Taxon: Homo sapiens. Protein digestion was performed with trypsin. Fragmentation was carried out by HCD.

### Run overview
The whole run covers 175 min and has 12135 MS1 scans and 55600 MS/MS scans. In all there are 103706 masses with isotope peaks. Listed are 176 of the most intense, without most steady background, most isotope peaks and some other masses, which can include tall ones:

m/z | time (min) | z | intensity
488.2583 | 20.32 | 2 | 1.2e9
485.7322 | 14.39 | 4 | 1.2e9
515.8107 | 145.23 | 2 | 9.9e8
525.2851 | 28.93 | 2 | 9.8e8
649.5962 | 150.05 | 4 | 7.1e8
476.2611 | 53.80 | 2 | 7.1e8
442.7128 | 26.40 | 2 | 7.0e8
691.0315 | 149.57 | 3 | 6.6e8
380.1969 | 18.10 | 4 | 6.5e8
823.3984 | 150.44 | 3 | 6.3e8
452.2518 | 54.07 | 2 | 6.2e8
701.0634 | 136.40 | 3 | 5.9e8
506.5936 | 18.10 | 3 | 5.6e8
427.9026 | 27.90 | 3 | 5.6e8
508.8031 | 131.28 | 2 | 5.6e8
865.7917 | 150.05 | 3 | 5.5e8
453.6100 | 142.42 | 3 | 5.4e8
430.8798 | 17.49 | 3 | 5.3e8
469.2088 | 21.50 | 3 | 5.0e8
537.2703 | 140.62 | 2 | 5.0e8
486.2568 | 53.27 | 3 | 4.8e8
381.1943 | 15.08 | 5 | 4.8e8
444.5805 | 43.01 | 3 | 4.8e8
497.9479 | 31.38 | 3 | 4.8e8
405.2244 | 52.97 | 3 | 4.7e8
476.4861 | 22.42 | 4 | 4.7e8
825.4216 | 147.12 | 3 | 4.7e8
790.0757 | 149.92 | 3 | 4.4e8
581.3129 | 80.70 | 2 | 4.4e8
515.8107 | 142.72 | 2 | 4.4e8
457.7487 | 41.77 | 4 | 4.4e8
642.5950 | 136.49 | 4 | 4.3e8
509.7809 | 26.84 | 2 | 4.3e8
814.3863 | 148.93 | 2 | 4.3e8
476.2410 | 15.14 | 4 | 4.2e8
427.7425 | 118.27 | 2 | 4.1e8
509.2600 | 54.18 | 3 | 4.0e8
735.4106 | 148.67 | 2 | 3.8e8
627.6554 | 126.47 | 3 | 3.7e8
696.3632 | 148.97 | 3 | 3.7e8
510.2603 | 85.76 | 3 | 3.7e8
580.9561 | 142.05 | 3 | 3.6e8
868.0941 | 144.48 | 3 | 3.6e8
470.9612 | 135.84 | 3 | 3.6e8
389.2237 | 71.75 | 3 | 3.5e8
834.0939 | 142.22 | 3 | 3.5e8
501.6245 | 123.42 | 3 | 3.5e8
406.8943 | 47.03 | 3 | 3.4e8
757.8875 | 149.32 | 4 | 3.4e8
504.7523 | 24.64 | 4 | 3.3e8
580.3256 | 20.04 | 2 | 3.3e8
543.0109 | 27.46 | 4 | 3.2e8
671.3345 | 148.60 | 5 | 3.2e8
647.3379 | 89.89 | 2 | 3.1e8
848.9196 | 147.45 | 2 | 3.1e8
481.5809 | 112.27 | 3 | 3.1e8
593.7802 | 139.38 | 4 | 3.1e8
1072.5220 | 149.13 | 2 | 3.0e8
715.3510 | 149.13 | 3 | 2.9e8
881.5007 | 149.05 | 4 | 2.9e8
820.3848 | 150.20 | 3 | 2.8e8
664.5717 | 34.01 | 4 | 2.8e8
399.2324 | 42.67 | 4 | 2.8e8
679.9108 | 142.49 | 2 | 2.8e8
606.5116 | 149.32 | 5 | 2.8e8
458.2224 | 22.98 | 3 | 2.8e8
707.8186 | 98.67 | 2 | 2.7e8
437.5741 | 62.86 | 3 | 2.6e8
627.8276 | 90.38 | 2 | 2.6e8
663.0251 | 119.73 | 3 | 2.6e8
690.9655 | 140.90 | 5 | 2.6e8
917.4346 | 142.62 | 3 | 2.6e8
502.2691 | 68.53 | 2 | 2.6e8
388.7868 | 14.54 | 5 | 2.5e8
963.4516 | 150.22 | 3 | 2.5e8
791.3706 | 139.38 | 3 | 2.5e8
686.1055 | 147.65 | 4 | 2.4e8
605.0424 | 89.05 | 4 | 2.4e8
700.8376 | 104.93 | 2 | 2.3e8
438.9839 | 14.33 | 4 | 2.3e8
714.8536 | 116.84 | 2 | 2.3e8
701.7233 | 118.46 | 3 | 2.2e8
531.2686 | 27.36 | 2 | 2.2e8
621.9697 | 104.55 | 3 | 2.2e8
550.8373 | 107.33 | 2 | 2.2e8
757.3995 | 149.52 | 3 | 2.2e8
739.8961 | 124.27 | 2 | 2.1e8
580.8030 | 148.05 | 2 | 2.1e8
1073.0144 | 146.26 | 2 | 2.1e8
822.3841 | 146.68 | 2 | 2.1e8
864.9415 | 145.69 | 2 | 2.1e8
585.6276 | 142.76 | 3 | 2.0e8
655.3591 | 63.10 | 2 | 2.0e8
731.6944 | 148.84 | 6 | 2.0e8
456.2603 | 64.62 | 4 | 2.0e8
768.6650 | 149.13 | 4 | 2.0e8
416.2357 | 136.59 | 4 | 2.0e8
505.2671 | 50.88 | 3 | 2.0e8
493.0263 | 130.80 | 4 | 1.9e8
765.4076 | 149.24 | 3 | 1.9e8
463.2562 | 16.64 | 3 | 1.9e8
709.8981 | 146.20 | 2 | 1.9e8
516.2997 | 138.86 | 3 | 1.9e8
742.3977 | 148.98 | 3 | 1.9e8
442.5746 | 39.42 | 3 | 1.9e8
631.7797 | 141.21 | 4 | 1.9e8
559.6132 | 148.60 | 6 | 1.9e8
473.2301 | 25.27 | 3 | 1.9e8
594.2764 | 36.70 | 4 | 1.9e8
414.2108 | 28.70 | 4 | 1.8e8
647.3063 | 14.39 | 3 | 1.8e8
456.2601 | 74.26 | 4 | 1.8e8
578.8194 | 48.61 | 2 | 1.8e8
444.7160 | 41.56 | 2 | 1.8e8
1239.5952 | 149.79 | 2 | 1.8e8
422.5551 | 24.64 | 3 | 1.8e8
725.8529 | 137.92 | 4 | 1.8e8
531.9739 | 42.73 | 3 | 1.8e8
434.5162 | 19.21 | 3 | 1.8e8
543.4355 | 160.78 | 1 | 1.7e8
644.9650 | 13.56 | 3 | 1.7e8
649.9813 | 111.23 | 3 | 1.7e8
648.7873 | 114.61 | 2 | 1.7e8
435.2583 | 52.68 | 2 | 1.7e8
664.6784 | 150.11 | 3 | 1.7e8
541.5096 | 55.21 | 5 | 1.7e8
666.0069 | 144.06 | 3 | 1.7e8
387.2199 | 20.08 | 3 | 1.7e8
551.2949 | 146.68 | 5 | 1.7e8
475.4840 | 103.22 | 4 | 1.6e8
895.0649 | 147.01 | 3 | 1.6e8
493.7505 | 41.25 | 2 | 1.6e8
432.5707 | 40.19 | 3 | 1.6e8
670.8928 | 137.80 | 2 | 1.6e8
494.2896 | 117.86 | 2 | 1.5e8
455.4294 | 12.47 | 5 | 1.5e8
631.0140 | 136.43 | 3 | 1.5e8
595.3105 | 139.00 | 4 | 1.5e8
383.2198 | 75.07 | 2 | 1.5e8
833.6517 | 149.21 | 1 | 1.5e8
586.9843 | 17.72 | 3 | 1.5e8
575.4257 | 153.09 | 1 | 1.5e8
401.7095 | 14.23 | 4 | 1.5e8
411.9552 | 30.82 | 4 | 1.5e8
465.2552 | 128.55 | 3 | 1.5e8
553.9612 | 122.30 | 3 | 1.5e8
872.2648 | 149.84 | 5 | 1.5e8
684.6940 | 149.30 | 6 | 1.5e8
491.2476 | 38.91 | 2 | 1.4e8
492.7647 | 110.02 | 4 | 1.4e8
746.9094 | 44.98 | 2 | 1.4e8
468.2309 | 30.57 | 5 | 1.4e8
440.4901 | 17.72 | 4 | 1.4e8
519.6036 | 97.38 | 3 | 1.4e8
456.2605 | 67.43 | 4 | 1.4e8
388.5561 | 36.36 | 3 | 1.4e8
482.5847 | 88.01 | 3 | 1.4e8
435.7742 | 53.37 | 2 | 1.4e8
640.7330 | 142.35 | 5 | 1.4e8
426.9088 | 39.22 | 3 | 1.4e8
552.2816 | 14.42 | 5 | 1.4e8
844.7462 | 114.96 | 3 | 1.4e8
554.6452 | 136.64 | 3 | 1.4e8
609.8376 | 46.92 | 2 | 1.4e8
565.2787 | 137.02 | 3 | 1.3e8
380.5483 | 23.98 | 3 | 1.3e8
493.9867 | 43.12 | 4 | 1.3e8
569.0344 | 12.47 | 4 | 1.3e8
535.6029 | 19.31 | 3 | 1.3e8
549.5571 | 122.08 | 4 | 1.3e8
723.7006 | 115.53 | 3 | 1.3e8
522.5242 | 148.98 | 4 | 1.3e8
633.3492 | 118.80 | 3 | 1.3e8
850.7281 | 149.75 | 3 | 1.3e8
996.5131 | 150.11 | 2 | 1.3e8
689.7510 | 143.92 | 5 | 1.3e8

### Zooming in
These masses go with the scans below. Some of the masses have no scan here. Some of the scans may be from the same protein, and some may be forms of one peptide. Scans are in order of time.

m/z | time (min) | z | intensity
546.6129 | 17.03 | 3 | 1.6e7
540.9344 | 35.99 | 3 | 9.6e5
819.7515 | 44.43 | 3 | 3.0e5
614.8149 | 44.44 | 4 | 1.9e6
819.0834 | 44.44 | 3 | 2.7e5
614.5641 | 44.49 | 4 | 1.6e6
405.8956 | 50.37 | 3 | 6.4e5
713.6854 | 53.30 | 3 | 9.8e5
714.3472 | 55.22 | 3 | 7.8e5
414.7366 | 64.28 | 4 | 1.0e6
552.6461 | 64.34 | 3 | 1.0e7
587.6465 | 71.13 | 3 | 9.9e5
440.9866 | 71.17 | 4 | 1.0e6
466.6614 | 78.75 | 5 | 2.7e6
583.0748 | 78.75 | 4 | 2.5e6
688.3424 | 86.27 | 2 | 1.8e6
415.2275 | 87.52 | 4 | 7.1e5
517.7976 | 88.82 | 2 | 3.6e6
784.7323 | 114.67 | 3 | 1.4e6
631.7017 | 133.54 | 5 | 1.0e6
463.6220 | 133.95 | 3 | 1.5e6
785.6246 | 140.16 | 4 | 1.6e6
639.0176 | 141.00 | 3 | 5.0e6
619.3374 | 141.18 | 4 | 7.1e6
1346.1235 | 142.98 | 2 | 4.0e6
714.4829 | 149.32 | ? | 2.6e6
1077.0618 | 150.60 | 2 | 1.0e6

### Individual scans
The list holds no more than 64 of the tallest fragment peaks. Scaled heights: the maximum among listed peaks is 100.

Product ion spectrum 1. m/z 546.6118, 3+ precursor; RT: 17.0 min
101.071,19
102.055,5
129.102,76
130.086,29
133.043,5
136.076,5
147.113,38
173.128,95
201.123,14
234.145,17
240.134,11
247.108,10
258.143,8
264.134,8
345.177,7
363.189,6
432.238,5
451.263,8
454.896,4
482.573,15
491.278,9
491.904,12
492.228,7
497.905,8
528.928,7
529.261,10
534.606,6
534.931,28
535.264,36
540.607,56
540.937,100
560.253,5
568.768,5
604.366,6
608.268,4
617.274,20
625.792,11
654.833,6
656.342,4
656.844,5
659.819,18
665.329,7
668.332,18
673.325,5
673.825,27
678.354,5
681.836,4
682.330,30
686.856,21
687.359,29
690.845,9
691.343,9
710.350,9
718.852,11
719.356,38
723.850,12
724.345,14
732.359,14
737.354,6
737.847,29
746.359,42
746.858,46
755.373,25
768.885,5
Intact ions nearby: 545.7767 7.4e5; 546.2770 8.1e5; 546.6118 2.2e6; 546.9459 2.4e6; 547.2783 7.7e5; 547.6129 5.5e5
Peak annotations:
147.113	y(1)
451.263	y(8) 2+
755.373	y(12) 2+
608.268	b(4)
568.768	b(9) 2+
625.792	b(10) 2+
682.330	b(11) 2+
746.359	b(12) 2+
129.102	y(1)-H2O
130.086	y(1)-NH3
258.143	y(2)-NH3
665.329	y(11)-NH3 2+
560.253	b(9)-NH3 2+
617.274	b(10)-NH3 2+
673.325	b(11)-H2O 2+
673.825	b(11)-NH3 2+
737.354	b(12)-H2O 2+
737.847	b(12)-NH3 2+
101.071	a(1)
264.134	a(2)
540.607	precursor-H2O 3+
540.937	precursor-NH3 3+
102.055	immonium E
133.043	immonium C(cam)
136.076	immonium Y
746.858	b(12) 2+ iso1
Proposed peptides:
1. QYC[Carbamidomethyl]RESGVRNLQK 0.98
Source protein: Lon protease homolog, mitochondrial (LONP1, P36776)

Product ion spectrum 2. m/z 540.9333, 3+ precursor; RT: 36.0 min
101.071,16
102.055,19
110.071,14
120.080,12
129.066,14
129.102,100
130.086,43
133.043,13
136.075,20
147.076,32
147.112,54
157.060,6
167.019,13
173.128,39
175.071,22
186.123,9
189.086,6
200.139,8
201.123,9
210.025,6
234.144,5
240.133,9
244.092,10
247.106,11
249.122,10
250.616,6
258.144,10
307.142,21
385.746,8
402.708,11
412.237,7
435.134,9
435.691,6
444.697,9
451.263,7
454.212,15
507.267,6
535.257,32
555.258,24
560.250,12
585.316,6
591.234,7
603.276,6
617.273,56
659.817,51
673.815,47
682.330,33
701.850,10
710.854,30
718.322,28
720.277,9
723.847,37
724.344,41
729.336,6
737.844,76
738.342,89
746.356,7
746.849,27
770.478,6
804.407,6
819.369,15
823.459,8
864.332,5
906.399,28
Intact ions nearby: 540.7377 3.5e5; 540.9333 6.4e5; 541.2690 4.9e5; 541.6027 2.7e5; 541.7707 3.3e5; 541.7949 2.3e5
Relative to scan 1, the neutral mass is about 17.04 Da lighter. Shared peaks include scan 1's y(1) and y(8) 2+. Shifted by that mass, divided by the ion's charge: scan 1's b(4) to 591.234, b(9) 2+ to 560.250, b(10) 2+ to 617.273, b(11) 2+ to 673.815, b(12) 2+ to 737.844.
Peak annotations:
147.112	y(1)
451.263	y(8) 2+
435.134	b(3)
591.234	b(4)
720.277	b(5)
864.332	b(7)
560.250	b(9) 2+
617.273	b(10) 2+
673.815	b(11) 2+
737.844	b(12) 2+
129.102	y(1)-H2O
130.086	y(1)-NH3
258.144	y(2)-NH3
507.267	y(9)-NH3 2+
585.316	y(10)-NH3 2+
729.336	b(12)-NH3 2+
247.106	a(2)
535.257	precursor-NH3 3+
101.071	immonium Q
102.055	immonium E
133.043	immonium C(cam)
136.075	immonium Y
738.342	b(12) 2+ iso1
Proposed peptides:
1. [Gln->pyro-Glu]-QYC[Carbamidomethyl]RESGVRNLQK 0.98
Source protein: Lon protease homolog, mitochondrial (LONP1, P36776)

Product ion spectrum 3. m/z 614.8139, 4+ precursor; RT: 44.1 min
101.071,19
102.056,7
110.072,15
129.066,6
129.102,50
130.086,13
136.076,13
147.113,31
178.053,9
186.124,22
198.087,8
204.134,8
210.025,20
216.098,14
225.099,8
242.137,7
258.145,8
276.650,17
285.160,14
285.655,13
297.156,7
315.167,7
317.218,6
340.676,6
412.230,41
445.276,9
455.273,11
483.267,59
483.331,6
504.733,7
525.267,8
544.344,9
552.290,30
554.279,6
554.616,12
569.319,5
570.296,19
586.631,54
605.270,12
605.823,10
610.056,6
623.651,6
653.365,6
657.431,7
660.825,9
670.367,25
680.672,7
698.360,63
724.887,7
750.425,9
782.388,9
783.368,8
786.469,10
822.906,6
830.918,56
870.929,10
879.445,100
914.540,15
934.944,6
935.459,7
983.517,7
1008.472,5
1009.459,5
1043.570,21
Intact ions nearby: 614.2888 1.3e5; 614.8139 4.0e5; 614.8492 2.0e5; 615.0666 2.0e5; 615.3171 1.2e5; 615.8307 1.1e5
Peak annotations:
147.113	y(1)
525.267	y(4)
1008.472	y(8)
504.733	y(8) 2+
782.388	y(13) 2+
830.918	y(14) 2+
554.279	y(14) 3+
879.445	y(15) 2+
586.631	y(15) 3+
412.230	b(4)
483.267	b(5)
242.137	b(5) 2+
570.296	b(6)
285.655	b(6) 2+
698.360	b(7)
129.102	y(1)-H2O
130.086	y(1)-NH3
258.145	y(2)-NH3
870.929	y(15)-NH3 2+
552.290	b(6)-H2O
276.650	b(6)-H2O 2+
340.676	b(7)-H2O 2+
455.273	a(5)
670.367	a(7)
610.056	precursor-H2O 4+
198.087	int(SQ-H2O)
216.098	int(SQ)
101.071	immonium Q
102.056	immonium E
136.076	immonium Y
554.616	y(14) 3+ iso1
Proposed peptides:
1. RSPAASQPPVSRVNPQEESYQK isolated at M+1 0.90
Source protein: Isoform PDE4B3 of 3',5'-cyclic-AMP phosphodiesterase 4B (PDE4B, Q07343-3) (or a close relative)

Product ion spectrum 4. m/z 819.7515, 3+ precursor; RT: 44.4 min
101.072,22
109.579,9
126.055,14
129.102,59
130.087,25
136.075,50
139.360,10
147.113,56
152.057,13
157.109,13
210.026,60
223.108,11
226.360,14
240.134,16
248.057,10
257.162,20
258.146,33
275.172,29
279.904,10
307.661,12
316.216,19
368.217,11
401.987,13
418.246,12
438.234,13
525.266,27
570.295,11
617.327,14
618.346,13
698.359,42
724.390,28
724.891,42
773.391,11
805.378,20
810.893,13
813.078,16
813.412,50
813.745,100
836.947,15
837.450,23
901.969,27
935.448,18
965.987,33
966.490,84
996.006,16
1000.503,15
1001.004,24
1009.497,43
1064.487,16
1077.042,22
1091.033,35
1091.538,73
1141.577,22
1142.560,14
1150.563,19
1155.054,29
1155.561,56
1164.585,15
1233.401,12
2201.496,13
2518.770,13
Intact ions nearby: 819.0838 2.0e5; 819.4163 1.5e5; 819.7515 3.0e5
Peak annotations:
147.113	y(1)
275.172	y(2)
438.234	y(3)
525.266	y(4)
570.295	b(6)
698.359	b(7)
724.390	b(14) 2+
836.947	b(16) 2+
965.987	b(18) 2+
1009.497	b(19) 2+
1091.033	b(20) 2+
1155.054	b(21) 2+
129.102	y(1)-H2O
130.087	y(1)-NH3
257.162	y(2)-H2O
258.146	y(2)-NH3
773.391	y(13)-H2O 2+
1000.503	b(19)-H2O 2+
1001.004	b(19)-NH3 2+
813.078	precursor-H2O 3+
813.412	precursor-NH3 3+
240.134	int(PAA)
101.072	immonium Q
136.075	immonium Y
724.891	b(14) 2+ iso1
813.745	precursor-NH3 3+ iso1
837.450	b(16) 2+ iso1
966.490	b(18) 2+ iso1
1091.538	b(20) 2+ iso1
1155.561	b(21) 2+ iso1
Proposed peptides:
1. RSPAASQPPVSRVNPQEESYQK isolated at M+2 0.90
Source protein: Isoform PDE4B3 of 3',5'-cyclic-AMP phosphodiesterase 4B (PDE4B, Q07343-3) (or a close relative)

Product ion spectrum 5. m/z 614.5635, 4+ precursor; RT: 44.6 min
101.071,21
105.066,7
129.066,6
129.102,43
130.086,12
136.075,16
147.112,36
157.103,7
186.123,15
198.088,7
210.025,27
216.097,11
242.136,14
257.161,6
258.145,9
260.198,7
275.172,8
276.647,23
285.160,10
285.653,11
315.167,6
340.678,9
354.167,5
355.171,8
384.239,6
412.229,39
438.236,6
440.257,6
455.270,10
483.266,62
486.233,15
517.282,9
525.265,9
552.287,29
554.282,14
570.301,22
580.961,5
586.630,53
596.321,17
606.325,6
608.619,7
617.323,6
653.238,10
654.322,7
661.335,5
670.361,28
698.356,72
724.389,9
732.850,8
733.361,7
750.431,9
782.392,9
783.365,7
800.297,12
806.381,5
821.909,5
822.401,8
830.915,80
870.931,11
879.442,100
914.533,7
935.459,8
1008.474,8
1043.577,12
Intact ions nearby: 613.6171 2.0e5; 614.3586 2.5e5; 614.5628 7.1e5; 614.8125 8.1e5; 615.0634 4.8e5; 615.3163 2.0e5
Peak annotations:
147.112	y(1)
275.172	y(2)
438.236	y(3)
525.265	y(4)
732.850	y(12) 2+
782.392	y(13) 2+
830.915	y(14) 2+
554.282	y(14) 3+
879.442	y(15) 2+
586.630	y(15) 3+
412.229	b(4)
483.266	b(5)
242.136	b(5) 2+
570.301	b(6)
285.653	b(6) 2+
698.356	b(7)
724.389	b(14) 2+
129.102	y(1)-H2O
130.086	y(1)-NH3
257.161	y(2)-H2O
258.145	y(2)-NH3
821.909	y(14)-H2O 2+
822.401	y(14)-NH3 2+
870.931	y(15)-NH3 2+
552.287	b(6)-H2O
276.647	b(6)-H2O 2+
340.678	b(7)-H2O 2+
455.270	a(5)
670.361	a(7)
198.088	int(SQ-H2O)
216.097	int(SQ)
440.257	int(PVSR)
101.071	immonium Q
136.075	immonium Y
Proposed peptides:
1. RSPAASQPPVSRVNPQEESYQK 0.99
Source protein: Isoform PDE4B3 of 3',5'-cyclic-AMP phosphodiesterase 4B (PDE4B, Q07343-3) (or a close relative)

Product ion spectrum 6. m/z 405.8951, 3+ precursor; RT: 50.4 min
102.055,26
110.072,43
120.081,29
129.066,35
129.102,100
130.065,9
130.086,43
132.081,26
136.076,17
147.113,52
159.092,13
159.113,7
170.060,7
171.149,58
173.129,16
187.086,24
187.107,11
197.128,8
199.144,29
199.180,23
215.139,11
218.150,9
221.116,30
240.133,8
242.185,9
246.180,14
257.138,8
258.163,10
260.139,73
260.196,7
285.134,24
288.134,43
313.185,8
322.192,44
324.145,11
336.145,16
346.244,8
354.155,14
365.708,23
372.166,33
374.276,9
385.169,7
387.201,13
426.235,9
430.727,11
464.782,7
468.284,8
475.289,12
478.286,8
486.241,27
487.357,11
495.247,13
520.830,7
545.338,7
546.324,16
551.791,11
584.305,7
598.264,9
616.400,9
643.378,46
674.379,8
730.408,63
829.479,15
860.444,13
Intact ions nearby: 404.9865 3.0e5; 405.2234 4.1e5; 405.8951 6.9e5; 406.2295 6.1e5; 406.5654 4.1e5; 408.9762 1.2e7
Peak annotations:
147.113	y(1)
218.150	y(2)
346.244	y(3)
475.289	y(4)
546.324	y(5)
643.378	y(6)
322.192	y(6) 2+
730.408	y(7)
365.708	y(7) 2+
829.479	y(8)
464.782	y(9) 2+
288.134	b(2)
387.201	b(3)
129.102	y(1)-H2O
130.086	y(1)-NH3
313.185	y(6)-H2O 2+
260.139	a(2)
385.169	int(SPAE)
426.235	int(PAEK)
102.055	immonium E
159.092	immonium W
Proposed peptides:
1. TWVVSPAEKAK 0.99
Source protein: Epidermal growth factor receptor substrate 15 (EPS15, P42566)

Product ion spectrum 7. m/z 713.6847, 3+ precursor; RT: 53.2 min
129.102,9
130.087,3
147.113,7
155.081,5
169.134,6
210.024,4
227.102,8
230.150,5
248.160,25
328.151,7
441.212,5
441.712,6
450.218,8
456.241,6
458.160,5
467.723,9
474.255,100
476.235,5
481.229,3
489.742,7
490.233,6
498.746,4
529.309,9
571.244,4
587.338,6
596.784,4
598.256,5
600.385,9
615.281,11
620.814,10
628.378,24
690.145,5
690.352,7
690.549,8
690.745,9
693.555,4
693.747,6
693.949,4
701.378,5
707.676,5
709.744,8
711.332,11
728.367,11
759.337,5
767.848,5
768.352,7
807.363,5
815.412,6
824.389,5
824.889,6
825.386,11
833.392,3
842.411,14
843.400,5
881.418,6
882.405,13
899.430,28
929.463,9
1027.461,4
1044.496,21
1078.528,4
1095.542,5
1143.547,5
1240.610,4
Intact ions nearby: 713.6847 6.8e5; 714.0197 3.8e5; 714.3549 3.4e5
Peak annotations:
147.113	y(1)
248.160	y(2)
474.255	y(4)
587.338	y(5)
701.378	y(6)
815.412	y(7)
929.463	y(8)
1044.496	y(9)
1143.547	y(10)
1240.610	y(11)
620.814	y(11) 2+
615.281	b(5)
728.367	b(6)
842.411	b(7)
899.430	b(8)
450.218	b(8) 2+
498.746	b(9) 2+
1095.542	b(10)
833.392	b(15) 2+
129.102	y(1)-H2O
130.087	y(1)-NH3
230.150	y(2)-H2O
456.241	y(4)-H2O
1027.461	y(9)-NH3
598.256	b(5)-NH3
711.332	b(6)-NH3
824.389	b(7)-H2O
825.386	b(7)-NH3
881.418	b(8)-H2O
882.405	b(8)-NH3
441.212	b(8)-H2O 2+
441.712	b(8)-NH3 2+
489.742	b(9)-H2O 2+
490.233	b(9)-NH3 2+
1078.528	b(10)-NH3
596.784	b(11)-H2O 2+
767.848	b(14)-H2O 2+
768.352	b(14)-NH3 2+
824.889	b(15)-NH3 2+
707.676	precursor-H2O 3+
155.081	int(GP)
227.102	int(PE)
328.151	int(PET)
458.160	int(DNNN)
Proposed peptides:
1. QQRSDLNGPVDNNNIPETK 0.99
Source protein: Amyloid-beta A4 precursor protein-binding family A member 2 (APBA2, Q99767)

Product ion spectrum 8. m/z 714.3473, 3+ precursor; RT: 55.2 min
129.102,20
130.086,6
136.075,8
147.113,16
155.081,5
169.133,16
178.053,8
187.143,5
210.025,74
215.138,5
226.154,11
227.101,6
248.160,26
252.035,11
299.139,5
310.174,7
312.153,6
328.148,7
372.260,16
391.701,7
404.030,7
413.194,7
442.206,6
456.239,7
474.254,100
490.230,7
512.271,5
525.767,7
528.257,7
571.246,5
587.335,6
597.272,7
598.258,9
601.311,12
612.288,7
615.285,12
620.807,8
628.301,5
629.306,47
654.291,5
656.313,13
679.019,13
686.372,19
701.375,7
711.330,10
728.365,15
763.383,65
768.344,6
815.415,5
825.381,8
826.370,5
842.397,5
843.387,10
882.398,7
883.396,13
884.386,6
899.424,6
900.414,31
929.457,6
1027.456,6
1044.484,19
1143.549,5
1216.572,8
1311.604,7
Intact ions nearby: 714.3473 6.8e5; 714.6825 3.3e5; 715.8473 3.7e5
Peak annotations:
147.113	y(1)
248.160	y(2)
474.254	y(4)
587.335	y(5)
701.375	y(6)
815.415	y(7)
929.457	y(8)
1044.484	y(9)
1143.549	y(10)
620.807	y(11) 2+
763.383	y(14) 2+
615.285	b(5)
728.365	b(6)
843.387	b(7)
900.414	b(8)
129.102	y(1)-H2O
130.086	y(1)-NH3
456.239	y(4)-H2O
1027.456	y(9)-NH3
612.288	y(11)-NH3 2+
597.272	b(5)-H2O
598.258	b(5)-NH3
299.139	b(5)-H2O 2+
711.330	b(6)-NH3
825.381	b(7)-H2O
826.370	b(7)-NH3
413.194	b(7)-H2O 2+
882.398	b(8)-H2O
883.396	b(8)-NH3
442.206	b(8)-NH3 2+
490.230	b(9)-H2O 2+
654.291	b(12)-H2O 2+
768.344	b(14)-H2O 2+
155.081	int(GP)
227.101	int(PE)
312.153	int(PVD)
328.148	int(PET)
Proposed peptides:
1. QQRSDLN[Deamidated]GPVDNNNIPETK isolated at M+1 0.90
Source protein: Amyloid-beta A4 precursor protein-binding family A member 2 (APBA2, Q99767)

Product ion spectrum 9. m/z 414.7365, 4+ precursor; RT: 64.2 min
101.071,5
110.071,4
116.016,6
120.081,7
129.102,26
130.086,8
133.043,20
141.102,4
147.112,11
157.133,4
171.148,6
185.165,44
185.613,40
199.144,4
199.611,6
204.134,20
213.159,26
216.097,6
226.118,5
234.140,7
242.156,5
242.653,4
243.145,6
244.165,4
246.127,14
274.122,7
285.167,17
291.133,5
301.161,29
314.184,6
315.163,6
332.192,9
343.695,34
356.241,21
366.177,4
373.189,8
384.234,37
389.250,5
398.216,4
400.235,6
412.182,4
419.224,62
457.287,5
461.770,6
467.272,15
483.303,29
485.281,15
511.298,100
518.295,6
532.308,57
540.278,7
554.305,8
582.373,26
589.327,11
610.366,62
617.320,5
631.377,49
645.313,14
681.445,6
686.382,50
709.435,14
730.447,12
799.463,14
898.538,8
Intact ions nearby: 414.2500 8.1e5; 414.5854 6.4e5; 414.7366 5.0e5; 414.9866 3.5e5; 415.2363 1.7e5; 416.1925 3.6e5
Peak annotations:
147.112	y(1)
389.250	y(3)
518.295	y(4)
589.327	y(5)
686.382	y(6)
343.695	y(6) 2+
799.463	y(7)
400.235	y(7) 2+
898.538	y(8)
285.167	b(3)
384.234	b(4)
485.281	b(5)
243.145	b(5) 2+
645.313	b(6)
129.102	y(1)-H2O
130.086	y(1)-NH3
467.272	b(5)-H2O
234.140	b(5)-H2O 2+
356.241	a(4)
457.287	a(5)
617.320	a(6)
373.189	int(C[Carbamidomethyl]IV)
412.182	int(PAEN)
540.278	int(PAENK)
133.043	immonium C(cam)
Proposed peptides:
1. RAGVTC[Carbamidomethyl]IVLPAENKK 0.99
Source protein: Lon protease homolog, mitochondrial (LONP1, P36776)

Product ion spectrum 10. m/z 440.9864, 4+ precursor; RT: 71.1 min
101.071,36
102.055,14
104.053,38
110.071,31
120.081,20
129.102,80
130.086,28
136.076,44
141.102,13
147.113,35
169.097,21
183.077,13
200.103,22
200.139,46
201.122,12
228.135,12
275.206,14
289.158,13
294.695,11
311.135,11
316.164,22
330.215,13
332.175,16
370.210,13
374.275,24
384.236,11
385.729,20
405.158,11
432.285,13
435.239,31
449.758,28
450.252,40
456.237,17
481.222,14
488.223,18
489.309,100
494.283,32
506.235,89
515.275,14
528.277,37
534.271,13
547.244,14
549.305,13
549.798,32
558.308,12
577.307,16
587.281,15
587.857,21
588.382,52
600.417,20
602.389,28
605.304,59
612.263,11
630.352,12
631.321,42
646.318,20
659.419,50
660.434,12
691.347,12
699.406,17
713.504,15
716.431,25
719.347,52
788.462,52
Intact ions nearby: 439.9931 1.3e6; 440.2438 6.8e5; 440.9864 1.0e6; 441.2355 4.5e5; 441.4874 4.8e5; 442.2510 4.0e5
Peak annotations:
147.113	y(1)
489.309	y(4)
588.382	y(5)
294.695	y(5) 2+
659.419	y(6)
330.215	y(6) 2+
788.462	y(7)
494.283	y(9) 2+
558.308	y(10) 2+
228.135	b(2)
384.236	b(3)
515.275	b(4)
646.318	b(5)
587.281	b(10) 2+
129.102	y(1)-H2O
130.086	y(1)-NH3
385.729	y(7)-H2O 2+
449.758	y(8)-H2O 2+
450.252	y(8)-NH3 2+
549.305	y(10)-H2O 2+
549.798	y(10)-NH3 2+
200.139	a(2)
547.244	int(RMMQ)
101.071	immonium Q
102.055	immonium E
104.053	immonium M
Proposed peptides:
1. NIRMMQAQEAVSRVK 0.99
Source protein: Amyloid-beta A4 precursor protein-binding family A member 2 (APBA2, Q99767)

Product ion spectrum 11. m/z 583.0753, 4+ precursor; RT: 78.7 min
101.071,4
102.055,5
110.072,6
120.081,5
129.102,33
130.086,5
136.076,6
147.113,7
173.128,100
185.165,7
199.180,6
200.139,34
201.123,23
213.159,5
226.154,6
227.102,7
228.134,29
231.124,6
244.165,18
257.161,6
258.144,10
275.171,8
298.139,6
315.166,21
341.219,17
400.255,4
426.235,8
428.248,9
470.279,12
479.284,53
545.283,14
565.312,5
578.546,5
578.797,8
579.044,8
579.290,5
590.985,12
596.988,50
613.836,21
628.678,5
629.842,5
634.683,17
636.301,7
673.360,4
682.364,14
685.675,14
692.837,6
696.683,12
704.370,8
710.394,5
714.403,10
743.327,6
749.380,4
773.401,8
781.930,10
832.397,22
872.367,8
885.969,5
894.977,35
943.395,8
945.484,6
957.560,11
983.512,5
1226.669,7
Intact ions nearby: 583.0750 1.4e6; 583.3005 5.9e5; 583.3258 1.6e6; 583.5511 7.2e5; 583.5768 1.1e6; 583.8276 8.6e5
Peak annotations:
147.113	y(1)
244.165	y(2)
957.560	y(8)
479.284	y(8) 2+
565.312	y(10) 2+
1226.669	y(11)
613.836	y(11) 2+
682.364	y(12) 2+
781.930	y(14) 2+
894.977	y(16) 2+
596.988	y(16) 3+
634.683	y(17) 3+
710.394	y(19) 3+
201.123	b(2)
315.166	b(3)
428.248	b(4)
129.102	y(1)-H2O
130.086	y(1)-NH3
226.154	y(2)-H2O
673.360	y(12)-H2O 2+
885.969	y(16)-H2O 2+
298.139	b(3)-NH3
173.128	a(2)
400.255	a(4)
200.139	int(AK)
227.102	int(PE)
228.134	int(LN)
341.219	int(LNL)
426.235	int(PEAK)
714.403	int(PQRGFK)
101.071	immonium Q
102.055	immonium E
110.072	immonium H
120.081	immonium F
Proposed peptides:
1. SLNLLPEAKHPGDPQRGFKPK 0.99
Source protein: Amyloid-beta A4 precursor protein-binding family A member 2 (APBA2, Q99767)

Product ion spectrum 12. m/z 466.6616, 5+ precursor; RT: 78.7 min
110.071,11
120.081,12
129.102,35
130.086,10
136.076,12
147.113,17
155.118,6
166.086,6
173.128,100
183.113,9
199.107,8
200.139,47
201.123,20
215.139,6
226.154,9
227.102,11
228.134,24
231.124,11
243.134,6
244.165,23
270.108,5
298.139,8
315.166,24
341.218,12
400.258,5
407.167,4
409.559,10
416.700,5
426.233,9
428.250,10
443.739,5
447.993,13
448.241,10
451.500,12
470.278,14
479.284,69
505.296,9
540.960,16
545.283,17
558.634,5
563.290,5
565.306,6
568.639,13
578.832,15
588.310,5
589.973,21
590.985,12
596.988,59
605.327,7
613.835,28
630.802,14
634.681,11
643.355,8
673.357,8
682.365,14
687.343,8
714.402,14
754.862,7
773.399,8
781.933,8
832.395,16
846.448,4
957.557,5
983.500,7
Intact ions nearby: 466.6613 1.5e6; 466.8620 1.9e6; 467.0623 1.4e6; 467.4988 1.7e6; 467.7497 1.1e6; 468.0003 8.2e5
Same neutral mass as scan 11, in a different charge state and at about the same time. Recurring here: scan 11's y(8), y(8) 2+, y(10) 2+, y(11) 2+, y(12) 2+, y(14) 2+, y(16) 3+ and y(17) 3+.
Peak annotations:
147.113	y(1)
244.165	y(2)
957.557	y(8)
479.284	y(8) 2+
565.306	y(10) 2+
613.835	y(11) 2+
409.559	y(11) 3+
682.365	y(12) 2+
781.933	y(14) 2+
846.448	y(15) 2+
596.988	y(16) 3+
634.681	y(17) 3+
201.123	b(2)
315.166	b(3)
428.250	b(4)
129.102	y(1)-H2O
130.086	y(1)-NH3
226.154	y(2)-H2O
605.327	y(11)-NH3 2+
673.357	y(12)-H2O 2+
183.113	b(2)-H2O
298.139	b(3)-NH3
173.128	a(2)
400.258	a(4)
199.107	int(PE-CO)
200.139	int(AK)
227.102	int(PE)
228.134	int(LN)
270.108	int(PGD)
341.218	int(LNL)
407.167	int(HPGD)
426.233	int(PEAK)
563.290	int(PEAKH)
714.402	int(PQRGFK)
110.071	immonium H
120.081	immonium F
Proposed peptides:
1. SLNLLPEAKHPGDPQRGFKPK 0.99
Source protein: Amyloid-beta A4 precursor protein-binding family A member 2 (APBA2, Q99767)

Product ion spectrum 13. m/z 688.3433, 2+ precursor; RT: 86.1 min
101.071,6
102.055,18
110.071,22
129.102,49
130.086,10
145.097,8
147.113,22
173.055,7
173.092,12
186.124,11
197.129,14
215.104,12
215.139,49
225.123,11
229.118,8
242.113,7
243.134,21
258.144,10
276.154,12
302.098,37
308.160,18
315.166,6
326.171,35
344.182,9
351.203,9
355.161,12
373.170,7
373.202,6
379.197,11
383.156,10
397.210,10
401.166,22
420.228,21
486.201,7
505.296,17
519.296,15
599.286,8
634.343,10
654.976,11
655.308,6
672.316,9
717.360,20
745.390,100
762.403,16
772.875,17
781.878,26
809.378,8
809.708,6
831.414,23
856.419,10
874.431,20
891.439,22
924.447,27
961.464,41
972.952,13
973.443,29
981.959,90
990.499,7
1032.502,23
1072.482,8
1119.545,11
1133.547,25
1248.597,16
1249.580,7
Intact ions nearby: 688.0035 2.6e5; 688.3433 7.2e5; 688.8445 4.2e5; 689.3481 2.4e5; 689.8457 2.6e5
Peak annotations:
147.113	y(1)
420.228	y(3)
519.296	y(4)
745.390	y(6)
373.202	y(6) 2+
874.431	y(7)
961.464	y(8)
1032.502	y(9)
1133.547	y(10)
243.134	b(2)
344.182	b(3)
129.102	y(1)-H2O
130.086	y(1)-NH3
856.419	y(7)-H2O
225.123	b(2)-H2O
326.171	b(3)-H2O
397.210	b(4)-H2O
102.055	a(1)
215.139	a(2)
486.201	int(PEVC[Carbamidomethyl])
599.286	int(PEVC[Carbamidomethyl]I)
Proposed peptides:
1. ELTASEPEVC[Carbamidomethyl]IK 0.99
Source protein: Isoform PDE4B3 of 3',5'-cyclic-AMP phosphodiesterase 4B (PDE4B, Q07343-3)

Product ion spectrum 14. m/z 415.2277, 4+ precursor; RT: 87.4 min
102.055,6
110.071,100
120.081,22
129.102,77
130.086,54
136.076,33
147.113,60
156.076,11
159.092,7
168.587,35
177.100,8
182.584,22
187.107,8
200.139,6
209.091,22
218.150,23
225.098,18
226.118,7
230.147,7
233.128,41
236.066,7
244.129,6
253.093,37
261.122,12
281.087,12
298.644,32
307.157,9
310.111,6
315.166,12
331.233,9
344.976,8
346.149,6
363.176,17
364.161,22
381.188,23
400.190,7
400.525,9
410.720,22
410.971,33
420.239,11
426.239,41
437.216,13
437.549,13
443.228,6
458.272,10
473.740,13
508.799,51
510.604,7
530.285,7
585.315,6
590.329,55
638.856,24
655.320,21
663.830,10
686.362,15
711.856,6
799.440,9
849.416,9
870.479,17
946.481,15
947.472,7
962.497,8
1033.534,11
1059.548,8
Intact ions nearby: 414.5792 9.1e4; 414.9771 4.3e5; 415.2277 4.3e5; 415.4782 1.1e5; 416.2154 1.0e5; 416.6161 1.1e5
Peak annotations:
147.113	y(1)
218.150	y(2)
331.233	y(3)
458.272	y(7) 2+
508.799	y(8) 2+
590.329	y(9) 2+
638.856	y(10) 2+
426.239	y(10) 3+
244.129	b(2)
381.188	b(3)
663.830	b(10) 2+
129.102	y(1)-H2O
130.086	y(1)-NH3
200.139	y(2)-H2O
226.118	b(2)-H2O
363.176	b(3)-H2O
364.161	b(3)-NH3
182.584	b(3)-NH3 2+
655.320	b(10)-NH3 2+
711.856	b(11)-NH3 2+
410.720	precursor-NH3 4+
225.098	int(DH-CO)
233.128	int(PY-CO)
253.093	int(DH)
261.122	int(PY)
585.315	int(WRIE)
102.055	immonium E
110.071	immonium H
136.076	immonium Y
159.092	immonium W
410.971	precursor-NH3 4+ iso1
Proposed peptides:
1. KDHPYTWRIELAK isolated at M+1 0.99
Source protein: Protein phosphatase methylesterase 1 (PPME1, Q9Y570)

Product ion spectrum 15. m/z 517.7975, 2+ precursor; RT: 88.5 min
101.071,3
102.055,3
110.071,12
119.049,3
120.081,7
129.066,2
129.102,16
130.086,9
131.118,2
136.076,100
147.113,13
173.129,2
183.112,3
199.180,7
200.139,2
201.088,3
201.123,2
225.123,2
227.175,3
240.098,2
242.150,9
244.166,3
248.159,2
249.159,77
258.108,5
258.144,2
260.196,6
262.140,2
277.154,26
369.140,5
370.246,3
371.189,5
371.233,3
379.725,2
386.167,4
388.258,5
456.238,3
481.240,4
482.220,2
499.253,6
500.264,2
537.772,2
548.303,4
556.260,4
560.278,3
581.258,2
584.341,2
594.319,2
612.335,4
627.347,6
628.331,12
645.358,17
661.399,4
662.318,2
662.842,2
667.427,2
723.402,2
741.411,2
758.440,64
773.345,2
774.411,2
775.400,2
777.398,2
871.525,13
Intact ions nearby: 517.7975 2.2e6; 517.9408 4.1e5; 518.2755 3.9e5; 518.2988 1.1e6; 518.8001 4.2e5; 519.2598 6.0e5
Peak annotations:
147.113	y(1)
260.196	y(2)
388.258	y(3)
645.358	y(5)
758.440	y(6)
379.725	y(6) 2+
871.525	y(7)
277.154	b(2)
775.400	b(6)
129.102	y(1)-H2O
130.086	y(1)-NH3
370.246	y(3)-H2O
371.233	y(3)-NH3
627.347	y(5)-H2O
628.331	y(5)-NH3
741.411	y(6)-NH3
249.159	a(2)
199.180	int(LL-CO)
227.175	int(LL)
240.098	int(QE-H2O)
242.150	int(LQ)
258.108	int(QE)
371.189	int(LQE)
386.167	int(QEQ)
499.253	int(LQEQ)
101.071	immonium Q
102.055	immonium E
136.076	immonium Y
Proposed peptides:
1. YLLQEQLK 0.99
Source protein: Lon protease homolog, mitochondrial (LONP1, P36776)

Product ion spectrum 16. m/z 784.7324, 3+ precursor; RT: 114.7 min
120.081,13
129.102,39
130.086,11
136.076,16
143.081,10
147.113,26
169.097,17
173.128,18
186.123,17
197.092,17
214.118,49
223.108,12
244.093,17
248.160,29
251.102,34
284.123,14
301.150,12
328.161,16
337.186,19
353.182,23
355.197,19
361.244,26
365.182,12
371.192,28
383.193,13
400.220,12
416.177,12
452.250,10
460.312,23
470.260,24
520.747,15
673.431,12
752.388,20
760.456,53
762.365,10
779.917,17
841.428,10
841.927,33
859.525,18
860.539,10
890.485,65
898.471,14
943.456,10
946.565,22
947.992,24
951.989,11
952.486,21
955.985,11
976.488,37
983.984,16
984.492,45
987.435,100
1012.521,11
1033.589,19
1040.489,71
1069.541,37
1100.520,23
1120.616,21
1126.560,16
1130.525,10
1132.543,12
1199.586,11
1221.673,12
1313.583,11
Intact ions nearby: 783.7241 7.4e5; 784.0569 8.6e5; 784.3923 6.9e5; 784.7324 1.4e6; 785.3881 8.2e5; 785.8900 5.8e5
Peak annotations:
147.113	y(1)
248.160	y(2)
361.244	y(3)
460.312	y(4)
673.431	y(6)
760.456	y(7)
859.525	y(8)
946.565	y(9)
1033.589	y(10)
1120.616	y(11)
1221.673	y(12)
890.485	y(17) 2+
947.992	y(18) 2+
1012.521	y(19) 2+
1069.541	y(20) 2+
1126.560	y(21) 2+
214.118	b(2)
328.161	b(3)
1130.525	b(10)
129.102	y(1)-H2O
130.086	y(1)-NH3
197.092	b(2)-NH3
186.123	a(2)
301.150	int(VSN)
400.220	int(VSNV)
120.081	immonium F
Proposed peptides:
1. VNNEDPFRSATSSSVSNVVITK isolated at M+1 0.99
Source protein: Epidermal growth factor receptor substrate 15 (EPS15, P42566)

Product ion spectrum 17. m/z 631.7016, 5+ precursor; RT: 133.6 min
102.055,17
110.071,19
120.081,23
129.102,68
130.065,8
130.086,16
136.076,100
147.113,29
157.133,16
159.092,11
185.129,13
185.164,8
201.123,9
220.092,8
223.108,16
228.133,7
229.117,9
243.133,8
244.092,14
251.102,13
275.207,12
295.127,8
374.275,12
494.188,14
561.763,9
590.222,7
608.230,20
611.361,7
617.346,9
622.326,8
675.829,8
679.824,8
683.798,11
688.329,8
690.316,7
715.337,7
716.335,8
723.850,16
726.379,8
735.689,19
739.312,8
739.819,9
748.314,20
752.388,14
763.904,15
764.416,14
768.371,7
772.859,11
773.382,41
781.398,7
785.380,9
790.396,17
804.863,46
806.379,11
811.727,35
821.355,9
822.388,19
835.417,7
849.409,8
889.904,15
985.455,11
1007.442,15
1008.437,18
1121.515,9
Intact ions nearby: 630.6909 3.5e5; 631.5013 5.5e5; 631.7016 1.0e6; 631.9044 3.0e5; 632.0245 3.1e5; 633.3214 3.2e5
Peak annotations:
147.113	y(1)
275.207	y(2)
374.275	y(3)
822.388	y(7)
985.455	y(8)
561.763	y(9) 2+
683.798	y(11) 2+
748.314	y(12) 2+
804.863	y(13) 2+
889.904	y(15) 2+
735.689	y(19) 3+
811.727	y(21) 3+
849.409	y(22) 3+
251.102	b(2)
494.188	b(4)
608.230	b(5)
688.329	b(12) 2+
723.850	b(13) 2+
773.382	b(14) 2+
129.102	y(1)-H2O
130.086	y(1)-NH3
739.312	y(12)-H2O 2+
772.859	y(13)-CH4SO 2+
590.222	b(5)-H2O
679.824	b(12)-NH3 2+
715.337	b(13)-NH3 2+
223.108	a(2)
157.133	int(LA-CO)
185.129	int(LA)
201.123	int(LD-CO)
228.133	int(NL)
229.117	int(LD)
243.133	int(LE)
244.092	int(NE)
102.055	immonium E
110.071	immonium H
136.076	immonium Y
739.819	y(12)-H2O 2+ iso1
Proposed peptides:
1. YSNENLDLARAQAVLEEDHYGM[Oxidation]EDVKK isolated at M+1 0.99
Source protein: Lon protease homolog, mitochondrial (LONP1, P36776)

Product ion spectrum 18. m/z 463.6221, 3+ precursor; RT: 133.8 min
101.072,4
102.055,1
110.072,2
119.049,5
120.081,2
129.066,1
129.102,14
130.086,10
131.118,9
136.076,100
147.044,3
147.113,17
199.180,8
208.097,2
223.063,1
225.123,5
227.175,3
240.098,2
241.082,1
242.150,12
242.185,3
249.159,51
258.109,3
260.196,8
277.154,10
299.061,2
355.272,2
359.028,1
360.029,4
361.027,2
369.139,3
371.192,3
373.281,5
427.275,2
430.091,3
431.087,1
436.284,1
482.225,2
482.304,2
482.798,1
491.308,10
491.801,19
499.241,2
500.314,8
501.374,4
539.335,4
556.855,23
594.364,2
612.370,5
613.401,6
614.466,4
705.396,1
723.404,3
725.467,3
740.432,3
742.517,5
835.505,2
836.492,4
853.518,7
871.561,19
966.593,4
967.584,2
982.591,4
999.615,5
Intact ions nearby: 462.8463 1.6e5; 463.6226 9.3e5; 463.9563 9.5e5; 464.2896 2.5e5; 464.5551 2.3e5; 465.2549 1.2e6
Relative to scan 15, the neutral mass is about 354.26 Da heavier. The peaks in common include that scan's b(2), y(1) and y(2). Shifted by that mass, divided by the ion's charge: that scan's y(3) to 742.517 (y(6) here), y(5) to 999.615 (y(8) here), y(6) 2+ to 556.855 (y(9) 2+ here).
Peak annotations:
147.113	y(1)
260.196	y(2)
373.281	y(3)
501.374	y(4)
742.517	y(6)
871.561	y(7)
436.284	y(7) 2+
999.615	y(8)
500.314	y(8) 2+
556.855	y(9) 2+
613.401	y(10) 2+
277.154	b(2)
129.102	y(1)-H2O
130.086	y(1)-NH3
242.185	y(2)-H2O
355.272	y(3)-H2O
427.275	y(7)-H2O 2+
982.591	y(8)-NH3
491.308	y(8)-H2O 2+
491.801	y(8)-NH3 2+
249.159	a(2)
199.180	int(LL-CO)
227.175	int(LL)
240.098	int(QE-H2O)
242.150	int(LQ)
258.109	int(QE)
371.192	int(LQE)
101.072	immonium Q
102.055	immonium E
136.076	immonium Y
Proposed peptides:
1. YLLQEQLKIIK 0.99
Source protein: Lon protease homolog, mitochondrial (LONP1, P36776)

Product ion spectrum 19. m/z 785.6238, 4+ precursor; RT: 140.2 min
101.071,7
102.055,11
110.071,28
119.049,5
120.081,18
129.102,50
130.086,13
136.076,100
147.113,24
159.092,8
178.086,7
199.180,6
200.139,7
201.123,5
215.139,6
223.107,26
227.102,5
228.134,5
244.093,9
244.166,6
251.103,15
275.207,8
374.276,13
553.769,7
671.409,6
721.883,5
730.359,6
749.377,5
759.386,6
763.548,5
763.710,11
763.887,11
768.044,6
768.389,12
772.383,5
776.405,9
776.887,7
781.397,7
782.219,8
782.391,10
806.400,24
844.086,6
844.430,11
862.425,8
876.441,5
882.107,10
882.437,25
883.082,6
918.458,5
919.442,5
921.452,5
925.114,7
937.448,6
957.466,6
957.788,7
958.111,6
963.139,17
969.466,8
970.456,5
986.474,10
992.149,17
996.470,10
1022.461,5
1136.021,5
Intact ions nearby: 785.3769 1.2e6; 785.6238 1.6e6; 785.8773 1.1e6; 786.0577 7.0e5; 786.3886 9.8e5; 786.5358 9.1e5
Peak annotations:
147.113	y(1)
275.207	y(2)
374.276	y(3)
749.377	y(6)
806.400	y(7)
969.466	y(8)
553.769	y(9) 2+
730.359	y(19) 3+
768.044	y(20) 3+
844.086	y(22) 3+
882.437	y(23) 3+
251.103	b(2)
129.102	y(1)-H2O
130.086	y(1)-NH3
937.448	y(16)-NH3 2+
223.107	a(2)
244.093	int(NE)
101.071	immonium Q
102.055	immonium E
110.071	immonium H
136.076	immonium Y
Proposed peptides:
1. YSNEN[Deamidated]LDLARAQAVLEEDHYGMEDVKK isolated at M+1 0.40
2. YSN[Deamidated]ENLDLARAQAVLEEDHYGMEDVKK isolated at M+1 0.35
3. YSNENLDLARAQAVLEEDHYGMEDVKK isolated at M+2 0.10
4. YSNENLDLARAQ[Deamidated]AVLEEDHYGMEDVKK isolated at M+1 0.10
A deamidated peptide is hard to tell from a heavier isotope of the unmodified one.
Source protein: Lon protease homolog, mitochondrial (LONP1, P36776)

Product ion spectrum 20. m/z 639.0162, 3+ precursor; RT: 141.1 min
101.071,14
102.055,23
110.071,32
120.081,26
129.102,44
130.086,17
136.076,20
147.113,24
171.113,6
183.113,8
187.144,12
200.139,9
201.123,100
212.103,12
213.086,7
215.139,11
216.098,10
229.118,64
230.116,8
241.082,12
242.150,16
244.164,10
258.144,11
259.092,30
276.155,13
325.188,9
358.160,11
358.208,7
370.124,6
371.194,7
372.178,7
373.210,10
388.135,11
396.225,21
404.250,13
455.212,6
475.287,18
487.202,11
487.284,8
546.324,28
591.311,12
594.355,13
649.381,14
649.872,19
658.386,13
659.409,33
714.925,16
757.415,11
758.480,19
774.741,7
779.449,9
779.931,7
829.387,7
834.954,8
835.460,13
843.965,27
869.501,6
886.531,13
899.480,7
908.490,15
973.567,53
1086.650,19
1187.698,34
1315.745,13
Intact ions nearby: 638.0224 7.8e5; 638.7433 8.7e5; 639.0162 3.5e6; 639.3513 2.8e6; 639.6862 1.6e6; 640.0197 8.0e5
Peak annotations:
147.113	y(1)
276.155	y(2)
404.250	y(3)
475.287	y(4)
546.324	y(5)
659.409	y(6)
758.480	y(7)
886.531	y(8)
973.567	y(9)
487.284	y(9) 2+
1086.650	y(10)
1187.698	y(11)
594.355	y(11) 2+
1315.745	y(12)
658.386	y(12) 2+
714.925	y(13) 2+
779.449	y(14) 2+
843.965	y(15) 2+
908.490	y(16) 2+
229.118	b(2)
358.160	b(3)
487.202	b(4)
829.387	b(7)
129.102	y(1)-H2O
130.086	y(1)-NH3
258.144	y(2)-H2O
869.501	y(8)-NH3
649.381	y(12)-H2O 2+
649.872	y(12)-NH3 2+
834.954	y(15)-H2O 2+
835.460	y(15)-NH3 2+
899.480	y(16)-H2O 2+
201.123	a(2)
187.144	int(TL-CO)
200.139	int(AK)
215.139	int(TL)
216.098	int(SQ)
241.082	int(EE-H2O)
242.150	int(IQ)
259.092	int(EE)
370.124	int(EEE-H2O)
371.194	int(EIQ)
372.178	int(EEI)
388.135	int(EEE)
101.071	immonium Q
102.055	immonium E
Proposed peptides:
1. VEEEIQTLSQVLAAKEK 0.99
Source protein: Tumor protein D52 (TPD52, P55327)

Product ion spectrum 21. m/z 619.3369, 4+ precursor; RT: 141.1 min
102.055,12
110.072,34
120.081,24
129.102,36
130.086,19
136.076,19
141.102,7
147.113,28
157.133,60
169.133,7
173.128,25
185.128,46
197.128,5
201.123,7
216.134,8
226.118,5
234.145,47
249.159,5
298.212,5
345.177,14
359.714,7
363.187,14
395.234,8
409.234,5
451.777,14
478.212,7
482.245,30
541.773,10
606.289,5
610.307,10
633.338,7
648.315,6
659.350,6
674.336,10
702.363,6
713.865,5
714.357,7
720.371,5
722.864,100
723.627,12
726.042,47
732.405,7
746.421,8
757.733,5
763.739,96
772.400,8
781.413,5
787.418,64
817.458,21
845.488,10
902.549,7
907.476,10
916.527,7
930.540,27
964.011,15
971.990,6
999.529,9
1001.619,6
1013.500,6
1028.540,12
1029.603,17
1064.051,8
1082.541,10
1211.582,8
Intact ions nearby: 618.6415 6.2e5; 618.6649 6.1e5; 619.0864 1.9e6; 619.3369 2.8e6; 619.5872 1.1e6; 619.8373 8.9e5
Peak annotations:
147.113	y(1)
234.145	y(2)
363.187	y(3)
478.212	y(4)
648.315	y(6)
610.307	y(11) 2+
674.336	y(12) 2+
722.864	y(13) 2+
482.245	y(13) 3+
772.400	y(14) 2+
659.350	y(17) 3+
702.363	y(18) 3+
726.042	y(19) 3+
763.739	y(20) 3+
787.418	y(21) 3+
185.128	b(2)
298.212	b(3)
817.458	b(7)
409.234	b(7) 2+
930.540	b(8)
1029.603	b(9)
129.102	y(1)-H2O
130.086	y(1)-NH3
216.134	y(2)-H2O
345.177	y(3)-H2O
713.865	y(13)-H2O 2+
714.357	y(13)-NH3 2+
157.133	a(2)
902.549	a(8)
1001.619	a(9)
169.133	int(VP-CO)
197.128	int(VP)
226.118	int(PQ)
102.055	immonium E
136.076	immonium Y
Proposed peptides:
1. LAIAERYLVPQARALC[Carbamidomethyl]GLDESK isolated at M+1 0.99
Source protein: Lon protease homolog, mitochondrial (LONP1, P36776)

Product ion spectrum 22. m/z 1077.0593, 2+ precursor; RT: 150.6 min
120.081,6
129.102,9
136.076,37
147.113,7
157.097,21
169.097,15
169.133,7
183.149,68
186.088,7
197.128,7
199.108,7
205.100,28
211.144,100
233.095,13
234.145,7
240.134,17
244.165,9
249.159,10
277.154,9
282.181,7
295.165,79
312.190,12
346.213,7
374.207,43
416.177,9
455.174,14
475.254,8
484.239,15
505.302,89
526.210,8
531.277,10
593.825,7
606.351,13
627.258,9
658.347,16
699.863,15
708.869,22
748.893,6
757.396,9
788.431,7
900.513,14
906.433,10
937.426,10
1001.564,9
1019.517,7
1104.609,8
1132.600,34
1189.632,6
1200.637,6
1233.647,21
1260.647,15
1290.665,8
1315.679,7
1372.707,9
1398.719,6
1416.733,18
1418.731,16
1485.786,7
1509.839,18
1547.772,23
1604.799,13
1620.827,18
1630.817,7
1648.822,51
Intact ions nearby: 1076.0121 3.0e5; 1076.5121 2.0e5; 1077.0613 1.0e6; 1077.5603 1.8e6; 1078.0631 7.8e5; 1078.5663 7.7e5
Peak annotations:
295.165	y(2)
505.302	y(4)
606.351	y(5)
233.095	b(2)
906.433	b(8)
1019.517	b(9)
1132.600	b(10)
1233.647	b(11)
1290.665	b(12)
1418.731	b(13)
1547.772	b(14)
1648.822	b(15)
277.154	y(2)-H2O
1630.817	b(15)-H2O
205.100	a(2)
1104.609	a(10)
1620.827	a(15)
240.134	int(PAA)
312.190	int(TPL)
374.207	int(PLY)
416.177	int(TGQE)
475.254	int(TPLY)
120.081	immonium F
136.076	immonium Y
Proposed peptides:
1. TMPAAMFRLLTGQETPLYI 0.99
Source protein: Amyloid-beta A4 precursor protein-binding family A member 2 (APBA2, Q99767)

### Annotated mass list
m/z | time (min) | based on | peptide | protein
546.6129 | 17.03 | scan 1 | QYC[Carbamidomethyl]RESGVRNLQK | LONP1
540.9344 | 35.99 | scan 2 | [Gln->pyro-Glu]-QYC[Carbamidomethyl]RESGVRNLQK | LONP1
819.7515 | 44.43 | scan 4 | RSPAASQPPVSRVNPQEESYQK isolated at M+2 | PDE4B (or a close relative)
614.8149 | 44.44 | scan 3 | RSPAASQPPVSRVNPQEESYQK isolated at M+1 | PDE4B (or a close relative)
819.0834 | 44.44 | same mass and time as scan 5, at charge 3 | RSPAASQPPVSRVNPQEESYQK | PDE4B (or a close relative)
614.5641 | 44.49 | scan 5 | RSPAASQPPVSRVNPQEESYQK | PDE4B (or a close relative)
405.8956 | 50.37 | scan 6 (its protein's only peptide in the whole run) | TWVVSPAEKAK | EPS15 (rests on one peptide)
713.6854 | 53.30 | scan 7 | QQRSDLNGPVDNNNIPETK | APBA2
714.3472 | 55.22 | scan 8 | QQRSDLN[Deamidated]GPVDNNNIPETK isolated at M+1 | APBA2
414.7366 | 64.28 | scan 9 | RAGVTC[Carbamidomethyl]IVLPAENKK | LONP1
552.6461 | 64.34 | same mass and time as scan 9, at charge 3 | RAGVTC[Carbamidomethyl]IVLPAENKK | LONP1
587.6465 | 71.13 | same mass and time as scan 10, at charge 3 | NIRMMQAQEAVSRVK | APBA2
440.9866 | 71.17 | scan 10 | NIRMMQAQEAVSRVK | APBA2
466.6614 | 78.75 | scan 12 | SLNLLPEAKHPGDPQRGFKPK | APBA2
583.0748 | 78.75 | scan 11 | SLNLLPEAKHPGDPQRGFKPK | APBA2
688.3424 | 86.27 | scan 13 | ELTASEPEVC[Carbamidomethyl]IK | PDE4B
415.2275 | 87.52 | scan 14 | KDHPYTWRIELAK isolated at M+1 | PPME1
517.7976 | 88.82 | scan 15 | YLLQEQLK | LONP1
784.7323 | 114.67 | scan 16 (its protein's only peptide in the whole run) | VNNEDPFRSATSSSVSNVVITK isolated at M+1 | EPS15 (rests on one peptide)
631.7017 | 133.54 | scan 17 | YSNENLDLARAQAVLEEDHYGM[Oxidation]EDVKK isolated at M+1 | LONP1
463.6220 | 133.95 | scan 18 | YLLQEQLKIIK | LONP1
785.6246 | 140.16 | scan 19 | YSNEN[Deamidated]LDLARAQAVLEEDHYGMEDVKK isolated at M+1 (uncertain) | LONP1
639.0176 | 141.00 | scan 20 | VEEEIQTLSQVLAAKEK | TPD52
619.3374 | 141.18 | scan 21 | LAIAERYLVPQARALC[Carbamidomethyl]GLDESK isolated at M+1 | LONP1
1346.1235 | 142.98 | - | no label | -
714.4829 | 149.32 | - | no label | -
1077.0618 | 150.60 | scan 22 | TMPAAMFRLLTGQETPLYI | APBA2

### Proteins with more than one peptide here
- Scans 1, 2, 9, 15, 17, 18, 19 and 21: 6 peptides of Lon protease homolog, mitochondrial (LONP1, P36776). These scans cover residues 394-404, 473-499, 667-688, 702-714 and 904-918 of its 959 residues.
- Scans 3, 4, 5 and 13: 2 peptides of Isoform PDE4B3 of 3',5'-cyclic-AMP phosphodiesterase 4B (PDE4B, Q07343-3). These scans cover residues 9-20 and 181-202 of its 721 residues. 1 of the peptides could also come from a close relative.
- Scans 6 and 16: 2 peptides of Epidermal growth factor receptor substrate 15 (EPS15, P42566). These scans cover residues 217-227 and 733-754 of its 896 residues.
- Scans 7, 8, 10, 11, 12 and 22: 4 peptides of Amyloid-beta A4 precursor protein-binding family A member 2 (APBA2, Q99767). These scans cover residues 283-303, 328-346, 391-405 and 731-749 of its 749 residues.